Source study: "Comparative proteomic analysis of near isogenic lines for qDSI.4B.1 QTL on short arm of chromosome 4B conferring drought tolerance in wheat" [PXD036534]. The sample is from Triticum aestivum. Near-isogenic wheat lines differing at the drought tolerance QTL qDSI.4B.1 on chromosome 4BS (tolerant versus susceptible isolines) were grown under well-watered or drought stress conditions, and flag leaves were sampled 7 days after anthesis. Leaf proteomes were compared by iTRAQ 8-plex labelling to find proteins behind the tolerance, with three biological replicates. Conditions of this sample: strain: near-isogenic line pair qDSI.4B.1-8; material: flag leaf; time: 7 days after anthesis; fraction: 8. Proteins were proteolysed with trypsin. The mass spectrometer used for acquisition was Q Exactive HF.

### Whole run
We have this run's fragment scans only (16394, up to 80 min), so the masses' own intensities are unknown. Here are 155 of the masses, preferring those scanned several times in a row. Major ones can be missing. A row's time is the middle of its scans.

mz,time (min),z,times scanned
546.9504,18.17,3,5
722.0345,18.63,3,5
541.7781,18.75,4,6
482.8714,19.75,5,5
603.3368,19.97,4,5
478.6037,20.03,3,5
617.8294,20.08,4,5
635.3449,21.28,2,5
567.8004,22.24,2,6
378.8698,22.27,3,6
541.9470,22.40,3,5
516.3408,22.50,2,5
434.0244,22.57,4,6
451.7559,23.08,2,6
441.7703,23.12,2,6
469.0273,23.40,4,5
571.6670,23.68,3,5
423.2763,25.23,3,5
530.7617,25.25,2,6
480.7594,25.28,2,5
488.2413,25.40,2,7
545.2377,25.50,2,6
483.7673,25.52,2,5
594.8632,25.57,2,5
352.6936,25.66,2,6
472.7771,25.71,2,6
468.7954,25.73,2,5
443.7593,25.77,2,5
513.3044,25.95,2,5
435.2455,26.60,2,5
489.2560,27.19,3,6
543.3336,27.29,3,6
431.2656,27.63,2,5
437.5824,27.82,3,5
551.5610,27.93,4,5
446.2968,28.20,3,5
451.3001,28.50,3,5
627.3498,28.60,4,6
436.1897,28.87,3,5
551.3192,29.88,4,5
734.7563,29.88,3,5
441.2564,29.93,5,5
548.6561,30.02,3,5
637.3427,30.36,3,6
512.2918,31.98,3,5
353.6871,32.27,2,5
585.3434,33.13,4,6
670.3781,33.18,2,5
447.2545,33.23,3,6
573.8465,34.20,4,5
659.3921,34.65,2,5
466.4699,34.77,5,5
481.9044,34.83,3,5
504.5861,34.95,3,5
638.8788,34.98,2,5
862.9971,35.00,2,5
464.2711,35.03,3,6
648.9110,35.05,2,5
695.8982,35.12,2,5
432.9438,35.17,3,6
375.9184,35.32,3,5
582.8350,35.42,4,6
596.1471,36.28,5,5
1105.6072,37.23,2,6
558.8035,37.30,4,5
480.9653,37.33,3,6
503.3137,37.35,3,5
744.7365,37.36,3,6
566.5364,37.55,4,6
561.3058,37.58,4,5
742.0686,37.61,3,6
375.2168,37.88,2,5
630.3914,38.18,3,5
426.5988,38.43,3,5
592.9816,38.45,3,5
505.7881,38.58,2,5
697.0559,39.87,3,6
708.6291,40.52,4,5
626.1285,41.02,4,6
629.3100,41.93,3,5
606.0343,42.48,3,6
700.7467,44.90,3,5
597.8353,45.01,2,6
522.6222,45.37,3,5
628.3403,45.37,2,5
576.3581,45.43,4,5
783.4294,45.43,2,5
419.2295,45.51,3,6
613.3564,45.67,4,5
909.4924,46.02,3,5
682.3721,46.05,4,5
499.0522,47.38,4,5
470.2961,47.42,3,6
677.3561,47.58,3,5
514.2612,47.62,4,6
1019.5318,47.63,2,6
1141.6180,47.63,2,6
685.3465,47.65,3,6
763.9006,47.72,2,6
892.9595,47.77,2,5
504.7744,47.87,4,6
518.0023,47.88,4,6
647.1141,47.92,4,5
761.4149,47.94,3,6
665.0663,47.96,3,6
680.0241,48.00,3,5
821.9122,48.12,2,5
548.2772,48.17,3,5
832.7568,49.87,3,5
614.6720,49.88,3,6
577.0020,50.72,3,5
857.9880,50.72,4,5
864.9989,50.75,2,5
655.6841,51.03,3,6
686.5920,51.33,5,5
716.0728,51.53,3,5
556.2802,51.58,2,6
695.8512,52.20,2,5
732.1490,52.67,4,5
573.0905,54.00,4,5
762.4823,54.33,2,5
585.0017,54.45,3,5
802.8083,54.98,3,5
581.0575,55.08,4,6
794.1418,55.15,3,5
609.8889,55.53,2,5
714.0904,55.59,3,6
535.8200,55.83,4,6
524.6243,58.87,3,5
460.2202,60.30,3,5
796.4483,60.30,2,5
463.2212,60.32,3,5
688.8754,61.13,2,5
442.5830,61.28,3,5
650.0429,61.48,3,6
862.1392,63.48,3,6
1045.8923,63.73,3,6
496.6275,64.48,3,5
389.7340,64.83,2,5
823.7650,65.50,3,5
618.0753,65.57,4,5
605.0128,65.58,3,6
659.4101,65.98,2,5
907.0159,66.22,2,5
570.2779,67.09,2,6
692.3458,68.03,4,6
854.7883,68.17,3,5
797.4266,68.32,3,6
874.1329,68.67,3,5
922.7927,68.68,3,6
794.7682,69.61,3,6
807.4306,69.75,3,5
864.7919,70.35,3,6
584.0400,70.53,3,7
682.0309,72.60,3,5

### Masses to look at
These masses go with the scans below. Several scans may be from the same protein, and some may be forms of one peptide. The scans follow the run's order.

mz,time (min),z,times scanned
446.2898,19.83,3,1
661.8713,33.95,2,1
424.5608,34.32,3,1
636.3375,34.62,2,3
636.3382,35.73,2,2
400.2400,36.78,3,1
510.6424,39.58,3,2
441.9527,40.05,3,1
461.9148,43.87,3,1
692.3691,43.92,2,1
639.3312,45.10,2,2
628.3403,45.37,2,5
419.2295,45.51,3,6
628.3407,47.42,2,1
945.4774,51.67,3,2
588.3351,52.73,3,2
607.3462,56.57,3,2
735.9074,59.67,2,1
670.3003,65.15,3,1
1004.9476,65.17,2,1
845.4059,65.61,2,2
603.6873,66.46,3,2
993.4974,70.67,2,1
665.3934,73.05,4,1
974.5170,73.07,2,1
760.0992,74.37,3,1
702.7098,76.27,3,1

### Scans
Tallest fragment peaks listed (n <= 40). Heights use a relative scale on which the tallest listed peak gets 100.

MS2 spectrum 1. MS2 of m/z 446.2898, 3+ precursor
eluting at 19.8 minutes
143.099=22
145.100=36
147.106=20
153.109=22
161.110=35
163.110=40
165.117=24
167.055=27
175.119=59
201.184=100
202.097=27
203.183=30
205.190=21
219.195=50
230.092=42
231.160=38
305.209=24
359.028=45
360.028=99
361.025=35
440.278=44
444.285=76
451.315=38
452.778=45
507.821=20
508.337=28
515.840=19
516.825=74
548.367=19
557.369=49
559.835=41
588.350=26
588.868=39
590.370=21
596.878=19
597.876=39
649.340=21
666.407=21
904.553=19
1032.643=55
Rank 1: [+304.2054]-RLPSAGK[+304.2054]
How sure: 90%
Marked peaks:
b_1 2+ 231.160
precursor-H2O 3+ 440.278
y_1 451.315
y_2 508.337
b_2-NH3 557.369
y_4 666.407

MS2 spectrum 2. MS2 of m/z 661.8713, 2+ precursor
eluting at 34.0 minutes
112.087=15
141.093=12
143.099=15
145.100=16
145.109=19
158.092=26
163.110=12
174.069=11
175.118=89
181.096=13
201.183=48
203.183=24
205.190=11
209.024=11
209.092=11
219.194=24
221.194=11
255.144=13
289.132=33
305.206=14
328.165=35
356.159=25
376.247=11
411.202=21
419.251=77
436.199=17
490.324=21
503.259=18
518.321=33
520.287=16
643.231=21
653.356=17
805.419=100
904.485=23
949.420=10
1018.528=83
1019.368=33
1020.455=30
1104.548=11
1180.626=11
Rank 1: [+304.2054]-NVPSTPFTR
How sure: 99%
Marked peaks:
imm(R-NH3) 112.087
y_1-NH3 158.092
y_1 175.118
b_1 419.251
a_2 490.324
y_4-NH3 503.259
b_2 518.321
y_4 520.287
precursor-NH3 2+ 653.356
y_7 805.419
y_8 904.485

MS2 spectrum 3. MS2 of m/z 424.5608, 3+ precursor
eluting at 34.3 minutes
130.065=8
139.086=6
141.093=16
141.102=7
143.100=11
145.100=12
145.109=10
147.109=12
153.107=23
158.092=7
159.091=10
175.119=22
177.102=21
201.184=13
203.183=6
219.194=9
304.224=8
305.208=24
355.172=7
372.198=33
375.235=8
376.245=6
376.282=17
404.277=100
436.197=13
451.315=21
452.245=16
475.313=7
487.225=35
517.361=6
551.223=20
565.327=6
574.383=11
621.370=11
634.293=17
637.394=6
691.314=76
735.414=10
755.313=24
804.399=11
Rank 1: [+304.2054]-VIGFDNM[+15.9949]R
How sure: 99%
Marked peaks:
y_1-NH3 158.092
y_1 175.119
y_3-CH4SO 372.198
a_1 376.282
b_1 404.277
y_3 436.197
y_4-CH4SO 487.225
b_2 517.361
y_4 551.223
b_3 574.383
y_5-CH4SO 634.293
y_6-CH4SO 691.314
y_6 755.313
y_7-CH4SO 804.399

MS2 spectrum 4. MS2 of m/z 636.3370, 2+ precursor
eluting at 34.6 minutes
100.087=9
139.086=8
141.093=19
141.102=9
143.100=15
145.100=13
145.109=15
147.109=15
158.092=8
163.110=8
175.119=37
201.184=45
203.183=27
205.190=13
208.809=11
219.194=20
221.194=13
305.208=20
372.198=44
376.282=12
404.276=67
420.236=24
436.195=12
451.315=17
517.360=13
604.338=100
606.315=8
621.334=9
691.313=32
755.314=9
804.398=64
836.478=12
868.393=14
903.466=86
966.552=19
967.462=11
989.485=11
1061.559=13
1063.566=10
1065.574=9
The same neutral mass as scan 3, at another charge and at about the same time. The peaks in common include scan 3's b_1, b_2, y_1, y_3 and y_6.
Rank 1: [+304.2054]-VIGFDNM[+15.9949]R
How sure: 99%
Marked peaks:
y_1-NH3 158.092
y_1 175.119
y_3-CH4SO 372.198
a_1 376.282
b_1 404.276
y_3 436.195
b_2 517.360
precursor-CH4SO 2+ 604.338
y_6-CH4SO 691.313
y_6 755.314
y_7-CH4SO 804.398
b_5 836.478
y_7 868.393

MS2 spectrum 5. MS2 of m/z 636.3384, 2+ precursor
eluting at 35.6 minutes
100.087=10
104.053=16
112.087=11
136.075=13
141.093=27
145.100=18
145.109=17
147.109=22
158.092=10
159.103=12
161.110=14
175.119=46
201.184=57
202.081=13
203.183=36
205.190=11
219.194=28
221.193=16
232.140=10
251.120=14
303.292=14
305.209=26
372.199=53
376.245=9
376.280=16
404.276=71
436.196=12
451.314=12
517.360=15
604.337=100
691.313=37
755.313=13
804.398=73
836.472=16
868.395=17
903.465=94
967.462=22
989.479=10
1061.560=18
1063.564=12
The same neutral mass as scan 3, at another charge. Recurring here: that scan's b_1, b_2, y_1, y_3 and y_6.
Rank 1: [+304.2054]-VIGFDNM[+15.9949]R
How sure: 99%
Marked peaks:
imm(M) 104.053
imm(R-NH3) 112.087
y_1-NH3 158.092
y_1 175.119
y_3-CH4SO 372.199
a_1 376.280
b_1 404.276
y_3 436.196
b_2 517.360
precursor-CH4SO 2+ 604.337
y_6-CH4SO 691.313
y_6 755.313
y_7-CH4SO 804.398
b_5 836.472
y_7 868.395

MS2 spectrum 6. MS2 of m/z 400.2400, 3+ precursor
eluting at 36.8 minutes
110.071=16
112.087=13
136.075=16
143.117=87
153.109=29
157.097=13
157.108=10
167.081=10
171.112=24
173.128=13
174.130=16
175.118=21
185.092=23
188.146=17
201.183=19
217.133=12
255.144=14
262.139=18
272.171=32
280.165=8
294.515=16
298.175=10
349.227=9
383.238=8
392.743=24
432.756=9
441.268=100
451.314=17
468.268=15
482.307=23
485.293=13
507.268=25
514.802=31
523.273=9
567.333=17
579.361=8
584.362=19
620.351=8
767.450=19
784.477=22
Rank 1: [+304.2054]-SDLPPLPR
How sure: 99%
Marked peaks:
imm(R-NH3) 112.087
y_1-H2O 157.108
y_1 175.118
y_2-NH3 255.144
y_2 272.171
y_4 482.307
b_2 507.268
y_5 579.361
b_3 620.351

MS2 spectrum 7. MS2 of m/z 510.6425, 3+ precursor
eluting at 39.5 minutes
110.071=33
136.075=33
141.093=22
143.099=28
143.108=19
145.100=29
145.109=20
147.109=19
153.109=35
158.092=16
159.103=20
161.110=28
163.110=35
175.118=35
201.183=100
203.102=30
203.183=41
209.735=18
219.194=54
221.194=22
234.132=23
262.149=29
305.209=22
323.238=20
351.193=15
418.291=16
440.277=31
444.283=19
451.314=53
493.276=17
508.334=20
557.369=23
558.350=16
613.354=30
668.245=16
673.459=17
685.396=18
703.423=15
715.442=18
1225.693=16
Rank 1: [+304.2054]-RLVLC[+45.9877]SGK[+304.2054]
How sure: 90%
Marked peaks:
y_1 451.314
y_2 508.334
b_2-NH3 557.369
b_3 673.459

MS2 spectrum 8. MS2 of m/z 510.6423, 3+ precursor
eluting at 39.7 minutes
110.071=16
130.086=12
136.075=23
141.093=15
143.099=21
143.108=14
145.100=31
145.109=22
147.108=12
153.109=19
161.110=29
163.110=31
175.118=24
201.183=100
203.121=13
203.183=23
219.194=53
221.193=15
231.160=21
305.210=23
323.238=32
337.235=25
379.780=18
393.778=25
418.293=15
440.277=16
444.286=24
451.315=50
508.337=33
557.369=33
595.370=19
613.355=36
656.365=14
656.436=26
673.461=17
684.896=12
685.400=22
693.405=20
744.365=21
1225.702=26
The same precursor as scan 7 and at about the same time. Shared peaks include that scan's b_3, y_1 and y_2.
Rank 1: [+304.2054]-RLVLC[+45.9877]SGK[+304.2054]
How sure: 99%
Marked peaks:
b_1 2+ 231.160
whole tag 305.210
b_3 2+ 337.235
b_4 2+ 393.778
y_1 451.315
y_2 508.337
b_2-NH3 557.369
y_3 595.370
b_3-NH3 656.436
b_3 673.461
y_4 744.365

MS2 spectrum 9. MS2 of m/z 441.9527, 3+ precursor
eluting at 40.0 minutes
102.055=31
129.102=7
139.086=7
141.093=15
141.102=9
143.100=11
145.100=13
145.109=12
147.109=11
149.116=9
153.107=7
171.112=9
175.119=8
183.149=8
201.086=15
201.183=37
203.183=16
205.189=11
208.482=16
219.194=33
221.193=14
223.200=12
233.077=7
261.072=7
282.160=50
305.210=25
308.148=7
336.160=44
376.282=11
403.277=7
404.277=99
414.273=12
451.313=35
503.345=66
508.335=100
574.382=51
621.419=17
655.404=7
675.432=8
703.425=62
Rank 1: [+304.2054]-VVAELGK[+304.2054]
How sure: 99%
Marked peaks:
imm(E) 102.055
internal VA 171.112
internal AE 201.086
whole tag 305.210
a_1 376.282
b_1 404.277
y_1 451.313
b_2 503.345
y_2 508.335
b_3 574.382
y_3 621.419
a_4 675.432
b_4 703.425

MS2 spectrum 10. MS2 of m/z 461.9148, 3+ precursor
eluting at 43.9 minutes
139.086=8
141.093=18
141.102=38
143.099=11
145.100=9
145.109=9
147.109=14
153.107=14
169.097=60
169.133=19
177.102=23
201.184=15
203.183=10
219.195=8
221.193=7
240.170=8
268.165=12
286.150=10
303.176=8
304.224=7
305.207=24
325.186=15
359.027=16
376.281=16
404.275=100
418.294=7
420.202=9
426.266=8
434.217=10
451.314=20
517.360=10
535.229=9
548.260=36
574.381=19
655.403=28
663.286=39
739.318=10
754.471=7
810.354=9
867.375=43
Relative to scan 5, the neutral mass is about 112.06 Da heavier. The peaks in common include that scan's b_1 and b_2. Shifted by that mass: scan 5's y_3 to 548.260 (y_4 here), y_6 to 867.375 (y_7 here).
Rank 1: [+304.2054]-VIGFDNMRQ
How sure: 99%
Marked peaks:
y_2-NH3 286.150
y_2 303.176
a_1 376.281
b_1 404.275
y_3 434.217
b_2 517.360
y_4 548.260
b_3 574.381
y_5 663.286
y_6 810.354
y_7 867.375

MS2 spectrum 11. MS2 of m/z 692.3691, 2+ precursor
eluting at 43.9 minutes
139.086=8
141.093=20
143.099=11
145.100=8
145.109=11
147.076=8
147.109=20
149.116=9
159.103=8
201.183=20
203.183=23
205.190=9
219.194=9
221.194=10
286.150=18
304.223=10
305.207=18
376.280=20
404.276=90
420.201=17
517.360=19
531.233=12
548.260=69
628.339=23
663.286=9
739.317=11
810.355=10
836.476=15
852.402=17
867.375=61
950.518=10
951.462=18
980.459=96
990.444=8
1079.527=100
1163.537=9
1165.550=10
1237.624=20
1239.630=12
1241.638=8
Same neutral mass as scan 10, at another charge and at about the same time. Shared peaks include scan 10's b_1, b_2, y_4, y_5, y_6 and y_7.
Rank 1: [+304.2054]-VIGFDNMRQ
How sure: 99%
Marked peaks:
y_1 147.076
y_2-NH3 286.150
a_1 376.280
b_1 404.276
b_2 517.360
y_4-NH3 531.233
y_4 548.260
y_5 663.286
y_6 810.355
b_5 836.476
y_7 867.375
b_6 950.518
y_8 980.459

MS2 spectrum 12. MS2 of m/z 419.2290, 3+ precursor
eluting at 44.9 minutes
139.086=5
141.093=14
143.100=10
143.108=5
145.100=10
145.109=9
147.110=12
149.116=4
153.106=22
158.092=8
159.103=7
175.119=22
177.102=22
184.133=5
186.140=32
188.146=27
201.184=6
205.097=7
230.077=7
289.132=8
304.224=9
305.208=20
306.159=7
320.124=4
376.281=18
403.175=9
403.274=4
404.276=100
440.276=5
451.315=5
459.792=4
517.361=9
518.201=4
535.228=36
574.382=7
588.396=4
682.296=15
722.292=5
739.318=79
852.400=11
Against scan 4, the neutral mass is about 15.99 Da lighter. Recurring here: that scan's b_1, b_2 and y_1. Moved by the same mass: scan 4's y_6 to 739.318, y_7 to 852.400.
Rank 1: [+304.2054]-VIGFDNMR
How sure: 99%
Marked peaks:
y_1-NH3 158.092
y_1 175.119
internal GF-CO 177.102
internal GF 205.097
internal DN 230.077
y_2-NH3 289.132
y_2 306.159
internal GFD 320.124
a_1 376.281
y_3-NH3 403.175
b_1 404.276
b_2 517.361
y_4-NH3 518.201
y_4 535.228
b_3 574.382
y_5 682.296
y_6-NH3 722.292
y_6 739.318
y_7 852.400

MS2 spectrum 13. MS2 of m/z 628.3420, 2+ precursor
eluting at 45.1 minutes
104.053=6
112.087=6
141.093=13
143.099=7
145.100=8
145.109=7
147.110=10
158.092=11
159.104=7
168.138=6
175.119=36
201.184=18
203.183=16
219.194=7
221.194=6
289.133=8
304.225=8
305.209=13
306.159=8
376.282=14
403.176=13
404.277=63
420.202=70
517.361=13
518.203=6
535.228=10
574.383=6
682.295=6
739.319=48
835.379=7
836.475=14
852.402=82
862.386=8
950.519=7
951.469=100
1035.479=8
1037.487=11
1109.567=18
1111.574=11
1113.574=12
Same neutral mass as scan 12, at another charge and at about the same time. The peaks in common include that scan's b_2, b_3, y_1, y_2, y_4, y_5, y_6 and y_7.
Rank 1: [+304.2054]-VIGFDNMR
How sure: 99%
Marked peaks:
imm(M) 104.053
imm(R-NH3) 112.087
y_1-NH3 158.092
y_1 175.119
y_2-NH3 289.133
y_2 306.159
a_1 376.282
y_3-NH3 403.176
b_1 404.277
y_3 420.202
b_2 517.361
y_4-NH3 518.203
y_4 535.228
b_3 574.383
y_5 682.295
y_6 739.319
y_7-NH3 835.379
b_5 836.475
y_7 852.402
b_6 950.519

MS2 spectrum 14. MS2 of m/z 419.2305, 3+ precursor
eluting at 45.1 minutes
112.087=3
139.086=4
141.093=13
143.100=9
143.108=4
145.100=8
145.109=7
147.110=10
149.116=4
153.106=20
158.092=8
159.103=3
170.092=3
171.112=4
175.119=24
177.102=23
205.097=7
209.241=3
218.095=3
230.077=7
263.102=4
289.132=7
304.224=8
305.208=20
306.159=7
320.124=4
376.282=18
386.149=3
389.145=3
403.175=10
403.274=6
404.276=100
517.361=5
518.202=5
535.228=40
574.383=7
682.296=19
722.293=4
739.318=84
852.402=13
The same neutral mass as scan 13, in a different charge state and at about the same time. Shared peaks include scan 13's b_2, b_3, y_1, y_2, y_4, y_5, y_6 and y_7.
Rank 1: [+304.2054]-VIGFDNMR
How sure: 99%
Marked peaks:
imm(R-NH3) 112.087
y_1-NH3 158.092
internal IG 171.112
y_1 175.119
internal GF-CO 177.102
internal GF 205.097
internal DN 230.077
internal FD 263.102
y_2-NH3 289.132
y_2 306.159
internal GFD 320.124
a_1 376.282
y_3-NH3 403.175
b_1 404.276
b_2 517.361
y_4-NH3 518.202
y_4 535.228
b_3 574.383
y_5 682.296
y_6-NH3 722.293
y_6 739.318
y_7 852.402

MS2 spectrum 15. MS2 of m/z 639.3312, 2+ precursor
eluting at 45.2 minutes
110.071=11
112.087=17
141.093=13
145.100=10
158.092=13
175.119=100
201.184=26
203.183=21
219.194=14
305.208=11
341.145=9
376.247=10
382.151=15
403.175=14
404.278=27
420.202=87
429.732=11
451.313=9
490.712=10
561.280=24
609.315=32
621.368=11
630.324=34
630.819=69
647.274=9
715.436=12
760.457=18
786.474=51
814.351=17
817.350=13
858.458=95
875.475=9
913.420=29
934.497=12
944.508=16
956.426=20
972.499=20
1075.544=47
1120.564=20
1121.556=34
Relative to scan 13, the neutral mass is about 21.98 Da heavier. Recurring here: that scan's b_1, y_1 and y_3. Moved by the same mass: that scan's b_5 to 858.458, b_6 to 972.499.
Rank 1: [+304.2054]-VIGFDNMR plus a sodium ion in place of a proton (+21.982 Da), site not determined
How sure: 90%
Marked peaks:
imm(R-NH3) 112.087
y_1-NH3 158.092
y_1 175.119
whole tag 305.208
y_3-NH3 403.175
b_1 404.278
y_3 420.202
precursor-H2O 2+ 630.324
precursor-NH3 2+ 630.819
b_5 858.458
a_6 944.508
b_6 972.499

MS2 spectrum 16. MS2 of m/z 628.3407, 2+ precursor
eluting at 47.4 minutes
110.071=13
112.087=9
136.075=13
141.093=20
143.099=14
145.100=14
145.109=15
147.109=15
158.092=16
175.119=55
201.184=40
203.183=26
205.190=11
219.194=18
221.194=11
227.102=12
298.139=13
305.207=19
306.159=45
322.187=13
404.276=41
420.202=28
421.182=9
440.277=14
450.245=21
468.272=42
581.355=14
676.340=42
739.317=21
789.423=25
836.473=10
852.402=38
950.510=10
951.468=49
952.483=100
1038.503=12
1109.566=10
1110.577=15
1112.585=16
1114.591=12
Same neutral mass as scan 12, at another charge, but 3 min later. The peaks in common include that scan's b_1, y_1, y_2, y_6 and y_7.
Rank 1: [+304.2054]-VIGFDNMR
How sure: 99%
Marked peaks:
imm(R-NH3) 112.087
y_1-NH3 158.092
y_1 175.119
y_2 306.159
b_1 404.276
y_3 420.202
y_6 739.317
b_5 836.473
y_7 852.402

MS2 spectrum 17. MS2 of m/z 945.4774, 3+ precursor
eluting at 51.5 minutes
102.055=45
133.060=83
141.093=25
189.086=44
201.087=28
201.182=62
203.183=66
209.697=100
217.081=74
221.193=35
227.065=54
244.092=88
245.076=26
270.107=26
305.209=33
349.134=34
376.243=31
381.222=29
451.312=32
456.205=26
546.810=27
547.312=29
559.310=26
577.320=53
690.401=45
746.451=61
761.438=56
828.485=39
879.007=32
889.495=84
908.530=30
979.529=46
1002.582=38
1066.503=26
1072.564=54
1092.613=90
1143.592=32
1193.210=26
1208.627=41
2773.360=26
Rank 1: no confident match

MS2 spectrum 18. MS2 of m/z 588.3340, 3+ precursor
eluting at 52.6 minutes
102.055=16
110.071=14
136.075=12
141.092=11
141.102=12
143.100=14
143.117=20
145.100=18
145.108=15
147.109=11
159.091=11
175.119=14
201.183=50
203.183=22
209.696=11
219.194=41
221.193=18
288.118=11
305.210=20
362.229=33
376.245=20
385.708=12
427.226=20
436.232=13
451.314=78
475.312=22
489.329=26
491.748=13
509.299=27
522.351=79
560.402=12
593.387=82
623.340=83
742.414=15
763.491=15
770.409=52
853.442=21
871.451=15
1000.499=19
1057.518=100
Rank 1: [+304.2054]-GFNFTEGIAAK[+304.2054]
How sure: 99%
Marked peaks:
imm(E) 102.055
internal TEG 288.118
whole tag 305.210
b_1 362.229
y_1 451.314
b_2 509.299
y_2 522.351
y_3 593.387
b_3 623.340
a_4 742.414
y_5 763.491
b_4 770.409
b_5-H2O 853.442
b_5 871.451
b_6 1000.499
b_7 1057.518

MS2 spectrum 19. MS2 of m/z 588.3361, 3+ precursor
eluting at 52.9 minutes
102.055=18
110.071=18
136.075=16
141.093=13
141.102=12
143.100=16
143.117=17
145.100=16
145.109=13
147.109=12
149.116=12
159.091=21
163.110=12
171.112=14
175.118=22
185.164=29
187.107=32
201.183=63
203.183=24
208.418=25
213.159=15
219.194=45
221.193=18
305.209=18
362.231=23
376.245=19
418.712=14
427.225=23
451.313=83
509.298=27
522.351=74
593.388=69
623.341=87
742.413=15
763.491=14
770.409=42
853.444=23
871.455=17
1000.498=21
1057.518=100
Same precursor as scan 18 and at about the same time. Recurring here: scan 18's b_4, b_5, b_6, b_7, y_1, y_2, y_3 and y_5.
Rank 1: [+304.2054]-GFNFTEGIAAK[+304.2054]
How sure: 99%
Marked peaks:
imm(E) 102.055
internal GI-CO 143.117
internal GI 171.112
whole tag 305.209
b_1 362.231
y_1 451.313
b_2 509.298
y_2 522.351
y_3 593.388
b_3 623.341
a_4 742.413
y_5 763.491
b_4 770.409
b_5-H2O 853.444
b_5 871.455
b_6 1000.498
b_7 1057.518

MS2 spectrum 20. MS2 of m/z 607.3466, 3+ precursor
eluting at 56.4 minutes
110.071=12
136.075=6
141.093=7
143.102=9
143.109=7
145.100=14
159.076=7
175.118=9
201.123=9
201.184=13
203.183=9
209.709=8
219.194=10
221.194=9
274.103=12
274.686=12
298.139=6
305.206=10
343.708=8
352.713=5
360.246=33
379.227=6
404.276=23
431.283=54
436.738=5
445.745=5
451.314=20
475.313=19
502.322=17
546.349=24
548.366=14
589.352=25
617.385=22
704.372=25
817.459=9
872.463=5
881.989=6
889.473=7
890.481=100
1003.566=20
Rank 1: no peptide assigned

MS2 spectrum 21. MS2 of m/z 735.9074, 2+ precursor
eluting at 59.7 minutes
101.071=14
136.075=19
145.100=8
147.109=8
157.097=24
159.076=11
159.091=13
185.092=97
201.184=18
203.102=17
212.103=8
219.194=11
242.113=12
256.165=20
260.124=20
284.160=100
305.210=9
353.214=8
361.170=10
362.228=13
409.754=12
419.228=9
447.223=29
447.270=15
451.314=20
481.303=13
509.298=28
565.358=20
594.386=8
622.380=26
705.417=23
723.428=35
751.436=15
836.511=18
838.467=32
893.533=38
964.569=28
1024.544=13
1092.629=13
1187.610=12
Rank 1: [+304.2054]-GFLTLGAQTGTT
How sure: 99%
Marked peaks:
imm(Q) 101.071
y_2-H2O 203.102
y_3-H2O 260.124
whole tag 305.210
y_4-H2O 361.170
b_1 362.228
a_2 481.303
b_2 509.298
a_3 594.386
b_3 622.380
b_4-H2O 705.417
b_4 723.428
b_5 836.511
b_6 893.533
b_7 964.569
b_8 1092.629

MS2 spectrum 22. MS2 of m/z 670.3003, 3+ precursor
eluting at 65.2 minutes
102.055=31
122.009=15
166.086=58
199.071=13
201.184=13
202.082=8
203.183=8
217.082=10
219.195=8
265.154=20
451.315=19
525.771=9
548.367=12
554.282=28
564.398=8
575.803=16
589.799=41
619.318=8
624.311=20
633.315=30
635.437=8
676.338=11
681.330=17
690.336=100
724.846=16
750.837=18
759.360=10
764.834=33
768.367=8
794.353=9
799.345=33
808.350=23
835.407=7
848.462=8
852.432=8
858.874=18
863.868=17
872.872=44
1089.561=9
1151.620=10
Rank 1: [+304.2054]-C[+45.9877]LREPTGASNC[+45.9877]SEVF
How sure: 99%
Marked peaks:
imm(E) 102.055
y_1 166.086
internal SE-H2O 199.071
internal SN 202.082
internal SE 217.082
y_2 265.154
b_6 2+ 525.771
b_7 2+ 554.282
b_8 2+ 589.799
b_9-H2O 2+ 624.311
b_9 2+ 633.315
b_10-H2O 2+ 681.330
b_10 2+ 690.336
b_11 2+ 764.834
b_12-H2O 2+ 799.345
b_12 2+ 808.350
b_4-NH3 835.407
b_4 852.432
b_13-H2O 2+ 863.868
b_13 2+ 872.872

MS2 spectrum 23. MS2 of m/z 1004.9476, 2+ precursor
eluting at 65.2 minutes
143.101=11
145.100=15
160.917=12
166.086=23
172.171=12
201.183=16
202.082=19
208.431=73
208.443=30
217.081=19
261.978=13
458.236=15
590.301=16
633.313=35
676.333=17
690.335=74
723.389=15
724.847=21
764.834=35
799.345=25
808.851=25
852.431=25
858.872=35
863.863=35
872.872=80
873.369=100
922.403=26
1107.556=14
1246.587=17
The same neutral mass as scan 22, at another charge and at about the same time. Shared peaks include scan 22's b_4, b_9 2+, b_10 2+, b_11 2+, b_13 2+ and y_1.
Rank 1: [+304.2054]-C[+45.9877]LREPTGASNC[+45.9877]SEVF
How sure: 99%
Marked peaks:
y_1 166.086
internal SN 202.082
internal SE 217.081
b_9 2+ 633.313
b_10 2+ 690.335
b_3 723.389
b_11 2+ 764.834
b_12-H2O 2+ 799.345
b_4 852.431
b_13-H2O 2+ 863.863
b_13 2+ 872.872
b_13 2+ isotope 873.369
b_14 2+ 922.403
b_7 1107.556

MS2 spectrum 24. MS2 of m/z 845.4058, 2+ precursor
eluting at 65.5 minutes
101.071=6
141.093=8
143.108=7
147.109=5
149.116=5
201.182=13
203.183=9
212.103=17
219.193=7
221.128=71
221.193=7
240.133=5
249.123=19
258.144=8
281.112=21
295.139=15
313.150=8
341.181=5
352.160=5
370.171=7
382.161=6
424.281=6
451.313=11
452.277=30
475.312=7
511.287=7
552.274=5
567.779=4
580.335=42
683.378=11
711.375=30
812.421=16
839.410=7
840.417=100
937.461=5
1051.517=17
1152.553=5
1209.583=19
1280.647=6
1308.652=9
Rank 1: unknown

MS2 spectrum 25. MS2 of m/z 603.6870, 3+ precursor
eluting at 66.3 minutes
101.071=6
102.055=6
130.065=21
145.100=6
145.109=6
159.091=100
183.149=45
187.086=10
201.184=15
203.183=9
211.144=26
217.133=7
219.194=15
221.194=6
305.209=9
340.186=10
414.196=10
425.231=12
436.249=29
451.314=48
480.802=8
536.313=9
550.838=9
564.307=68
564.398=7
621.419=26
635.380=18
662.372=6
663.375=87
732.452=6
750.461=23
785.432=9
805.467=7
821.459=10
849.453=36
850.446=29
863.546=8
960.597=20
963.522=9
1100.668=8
Rank 1: [+304.2054]-MQVWPIEGIK[+304.2054]
How sure: 99%
Marked peaks:
imm(Q) 101.071
imm(E) 102.055
imm(W) 159.091
internal PI-CO 183.149
internal PI 211.144
whole tag 305.209
internal PIE 340.186
b_1 436.249
y_1 451.314
y_6 2+ 480.802
a_2 536.313
b_2 564.307
y_2 564.398
y_3 621.419
a_3 635.380
b_3 663.375
y_4-H2O 732.452
y_4 750.461
a_4 821.459
b_4 849.453
y_5 863.546
y_6 960.597

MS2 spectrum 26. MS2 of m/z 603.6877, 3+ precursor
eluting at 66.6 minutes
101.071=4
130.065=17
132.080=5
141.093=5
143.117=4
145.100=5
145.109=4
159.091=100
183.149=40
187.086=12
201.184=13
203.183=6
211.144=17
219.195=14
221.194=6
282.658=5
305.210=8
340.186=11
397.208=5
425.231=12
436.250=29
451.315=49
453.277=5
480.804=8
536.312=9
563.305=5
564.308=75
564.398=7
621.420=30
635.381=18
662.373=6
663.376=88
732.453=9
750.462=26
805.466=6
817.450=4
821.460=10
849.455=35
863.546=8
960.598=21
Same precursor as scan 25 and at about the same time. Recurring here: scan 25's b_4, y_1, y_2, y_3, y_4, y_5, y_6 and y_6 2+.
Rank 1: [+304.2054]-MQVWPIEGIK[+304.2054]
How sure: 99%
Marked peaks:
imm(Q) 101.071
imm(W) 159.091
internal PI-CO 183.149
internal PI 211.144
whole tag 305.210
internal PIE 340.186
internal PIEG 397.208
b_1 436.250
y_1 451.315
y_6 2+ 480.804
a_2 536.312
b_2 564.308
y_2 564.398
y_3 621.420
a_3 635.381
b_3 663.376
y_4-H2O 732.453
y_4 750.462
a_4 821.460
b_4 849.455
y_5 863.546
y_6 960.598

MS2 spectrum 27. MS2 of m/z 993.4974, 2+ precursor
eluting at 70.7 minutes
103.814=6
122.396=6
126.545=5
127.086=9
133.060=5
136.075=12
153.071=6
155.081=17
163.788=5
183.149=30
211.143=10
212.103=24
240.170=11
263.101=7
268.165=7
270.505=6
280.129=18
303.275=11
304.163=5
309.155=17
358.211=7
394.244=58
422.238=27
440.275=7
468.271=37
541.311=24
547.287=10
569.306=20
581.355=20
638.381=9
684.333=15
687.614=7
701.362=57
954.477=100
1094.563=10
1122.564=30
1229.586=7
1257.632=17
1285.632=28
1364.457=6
Rank 1: not identified

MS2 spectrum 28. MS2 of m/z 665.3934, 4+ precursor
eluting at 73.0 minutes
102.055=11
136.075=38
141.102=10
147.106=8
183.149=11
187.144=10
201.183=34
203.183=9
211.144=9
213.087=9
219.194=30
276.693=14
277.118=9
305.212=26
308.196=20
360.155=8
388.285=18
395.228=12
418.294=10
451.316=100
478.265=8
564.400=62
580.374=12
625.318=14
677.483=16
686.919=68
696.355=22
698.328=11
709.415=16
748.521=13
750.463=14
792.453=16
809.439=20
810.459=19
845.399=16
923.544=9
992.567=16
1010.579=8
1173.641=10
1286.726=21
Rank 1: K[+304.2054]FETLSYLPPLSTEALLK[+304.2054]
How sure: 98%
Marked peaks:
imm(E) 102.055
imm(Y) 136.075
internal LP-CO 183.149
internal LP 211.144
internal FE 277.118
whole tag 305.212
internal LPP 308.196
internal PPLS 395.228
y_1 451.316
y_2 564.400
b_2 580.374
internal PPLSTE 625.318
y_3 677.483
y_10 2+ 686.919
b_3 709.415
y_4 748.521
b_4-H2O 792.453
b_4 810.459
b_5 923.544
b_6-H2O 992.567
b_6 1010.579
b_7 1173.641
b_8 1286.726

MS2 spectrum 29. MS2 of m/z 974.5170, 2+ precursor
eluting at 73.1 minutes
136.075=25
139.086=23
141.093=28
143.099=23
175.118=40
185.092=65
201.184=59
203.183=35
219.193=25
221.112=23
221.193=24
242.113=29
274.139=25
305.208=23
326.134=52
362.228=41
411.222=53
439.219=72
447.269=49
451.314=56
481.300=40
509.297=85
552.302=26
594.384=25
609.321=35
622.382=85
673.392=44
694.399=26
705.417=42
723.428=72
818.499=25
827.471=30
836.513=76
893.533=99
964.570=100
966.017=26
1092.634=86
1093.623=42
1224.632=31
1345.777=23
Relative to scan 21, the neutral mass is about 477.22 Da heavier. Shared peaks include that scan's b_1, b_2, b_3, b_4, b_5, b_6, b_7 and b_8.
Rank 1: [+304.2054]-GFLTLGAQTGTTGFATT
How sure: 99%
Marked peaks:
y_2 221.112
y_3-H2O 274.139
whole tag 305.208
b_1 362.228
y_4 439.219
a_2 481.300
b_2 509.297
a_3 594.384
b_3 622.382
b_4-H2O 705.417
b_4 723.428
b_5-H2O 818.499
b_5 836.513
b_6 893.533
b_7 964.570
b_8 1092.634

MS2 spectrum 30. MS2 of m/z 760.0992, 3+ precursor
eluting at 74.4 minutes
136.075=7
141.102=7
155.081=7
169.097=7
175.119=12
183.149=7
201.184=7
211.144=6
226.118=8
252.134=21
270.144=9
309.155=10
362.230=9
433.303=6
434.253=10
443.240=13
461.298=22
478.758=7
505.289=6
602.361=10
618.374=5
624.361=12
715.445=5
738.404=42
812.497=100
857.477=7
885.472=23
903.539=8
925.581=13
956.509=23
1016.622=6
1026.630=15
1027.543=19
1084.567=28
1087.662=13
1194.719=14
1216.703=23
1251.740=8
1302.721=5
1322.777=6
Rank 1: [+304.2054]-GVYNFAAGPATLPLSVLQR
How sure: 99%
Marked peaks:
imm(Y) 136.075
internal PA-CO 141.102
internal GP 155.081
internal PA 169.097
y_1 175.119
internal LP-CO 183.149
internal LP 211.144
internal AGP 226.118
internal PAT-H2O 252.134
internal PAT 270.144
b_1 362.230
a_2 433.303
b_2 461.298
y_5 602.361
b_3 624.361
y_6 715.445
b_4 738.404
y_7 812.497
a_5 857.477
b_5 885.472
y_8 925.581
b_6 956.509
y_9 1026.630
b_7 1027.543
b_8 1084.567
y_11 1194.719
y_12 1251.740
y_13 1322.777
Likely interfering peptide: [+304.2054]-EALFVLAQLGR, 2+, precursor 760.96. Ions: b_2 505.289, b_3 618.374, y_8 903.539, y_9 1016.622, y_10 1087.662

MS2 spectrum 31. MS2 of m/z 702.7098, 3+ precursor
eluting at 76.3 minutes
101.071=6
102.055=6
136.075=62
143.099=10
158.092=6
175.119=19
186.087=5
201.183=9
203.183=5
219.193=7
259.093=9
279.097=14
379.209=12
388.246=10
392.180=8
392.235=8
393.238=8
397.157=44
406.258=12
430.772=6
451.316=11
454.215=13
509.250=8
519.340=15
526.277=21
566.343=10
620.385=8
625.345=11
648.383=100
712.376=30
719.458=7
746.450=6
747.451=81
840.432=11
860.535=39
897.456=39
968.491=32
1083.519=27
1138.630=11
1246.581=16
Rank 1: [+304.2054]-TLEVLYDAGQSVFGFR
How sure: 99%
Marked peaks:
imm(Q) 101.071
imm(E) 102.055
imm(Y) 136.075
y_1-NH3 158.092
y_1 175.119
internal GQ 186.087
internal YD 279.097
y_3 379.209
internal LYD 392.180
b_1 406.258
y_4-NH3 509.250
b_2 519.340
y_4 526.277
a_3 620.385
y_5 625.345
b_3 648.383
y_6 712.376
a_4 719.458
b_4 747.451
y_7 840.432
b_5 860.535
y_8 897.456
y_9 968.491
y_10 1083.519
b_7 1138.630
y_11 1246.581

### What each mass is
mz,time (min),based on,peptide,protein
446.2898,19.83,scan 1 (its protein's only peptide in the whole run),[+304.2054]-RLPSAGK[+304.2054],Histone H2B (A0A9R1DZF6) (rests on one peptide)
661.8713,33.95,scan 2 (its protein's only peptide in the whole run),[+304.2054]-NVPSTPFTR,ABC1 atypical kinase-like domain-containing protein (A0A9R1MTA8) (rests on one peptide)
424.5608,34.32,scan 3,[+304.2054]-VIGFDNM[+15.9949]R,RBCS2
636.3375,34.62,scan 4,[+304.2054]-VIGFDNM[+15.9949]R,RBCS2
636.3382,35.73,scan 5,[+304.2054]-VIGFDNM[+15.9949]R,RBCS2
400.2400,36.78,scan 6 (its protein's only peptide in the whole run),[+304.2054]-SDLPPLPR,beta-galactosidase (A0A9R1FQA2) (rests on one peptide)
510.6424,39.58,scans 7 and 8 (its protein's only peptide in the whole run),[+304.2054]-RLVLC[+45.9877]SGK[+304.2054],"2-oxoglutarate dehydrogenase, mitochondrial (A0A9R1J717) (rests on one peptide)"
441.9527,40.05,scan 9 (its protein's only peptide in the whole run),[+304.2054]-VVAELGK[+304.2054],Dienelactone hydrolase domain-containing protein (A0A3B5Y2F9) (rests on one peptide)
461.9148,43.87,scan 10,[+304.2054]-VIGFDNMRQ,RBCS2
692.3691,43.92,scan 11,[+304.2054]-VIGFDNMRQ,RBCS2
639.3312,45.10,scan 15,[+304.2054]-VIGFDNMR with a sodium ion in place of a proton (+21.982 Da) (unlocalised),RBCS2
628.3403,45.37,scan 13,[+304.2054]-VIGFDNMR,RBCS2
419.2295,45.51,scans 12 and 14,[+304.2054]-VIGFDNMR,RBCS2
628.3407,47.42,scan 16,[+304.2054]-VIGFDNMR,RBCS2
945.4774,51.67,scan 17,unassigned,-
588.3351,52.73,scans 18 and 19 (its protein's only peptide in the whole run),[+304.2054]-GFNFTEGIAAK[+304.2054],NAD(P)-binding domain-containing protein (A0A9R1IEV4) (rests on one peptide)
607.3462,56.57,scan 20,unassigned,-
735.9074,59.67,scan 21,[+304.2054]-GFLTLGAQTGTT,Peptidase A1 domain-containing protein (A0A3B6QKB5)
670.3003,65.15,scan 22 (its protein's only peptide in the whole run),[+304.2054]-C[+45.9877]LREPTGASNC[+45.9877]SEVF,TPM domain-containing protein (A0A3B6BZ85) (rests on one peptide)
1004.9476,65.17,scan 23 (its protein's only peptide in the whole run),[+304.2054]-C[+45.9877]LREPTGASNC[+45.9877]SEVF,TPM domain-containing protein (A0A3B6BZ85) (rests on one peptide)
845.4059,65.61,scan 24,unassigned,-
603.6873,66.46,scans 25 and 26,[+304.2054]-MQVWPIEGIK[+304.2054],RBCS2 (or a close relative)
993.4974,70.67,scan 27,unassigned,-
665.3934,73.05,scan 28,K[+304.2054]FETLSYLPPLSTEALLK[+304.2054],RBCS2
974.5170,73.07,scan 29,[+304.2054]-GFLTLGAQTGTTGFATT,Peptidase A1 domain-containing protein (A0A3B6QKB5)
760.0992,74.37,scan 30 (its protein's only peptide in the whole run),[+304.2054]-GVYNFAAGPATLPLSVLQR,Phosphoserine aminotransferase (A0A3B6JL41) (rests on one peptide)
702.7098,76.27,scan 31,[+304.2054]-TLEVLYDAGQSVFGFR,Peptidase A1 domain-containing protein (A0A3B6QKB5)

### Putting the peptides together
- Scans 3, 4, 5, 10, 11, 12, 13, 14, 15, 16, 25, 26 and 28: 4 peptides of Ribulose bisphosphate carboxylase small subunit, chloroplastic 2 (RBCS2, P26667). These scans cover residues 48-75 and 147-155 of its 175 residues. 1 of the peptides could also come from a close relative.
- Scans 21, 29 and 31: 3 peptides of Peptidase A1 domain-containing protein (LOC123145317, A0A3B6QKB5). These scans cover residues 281-297 and 434-449 of its 453 residues.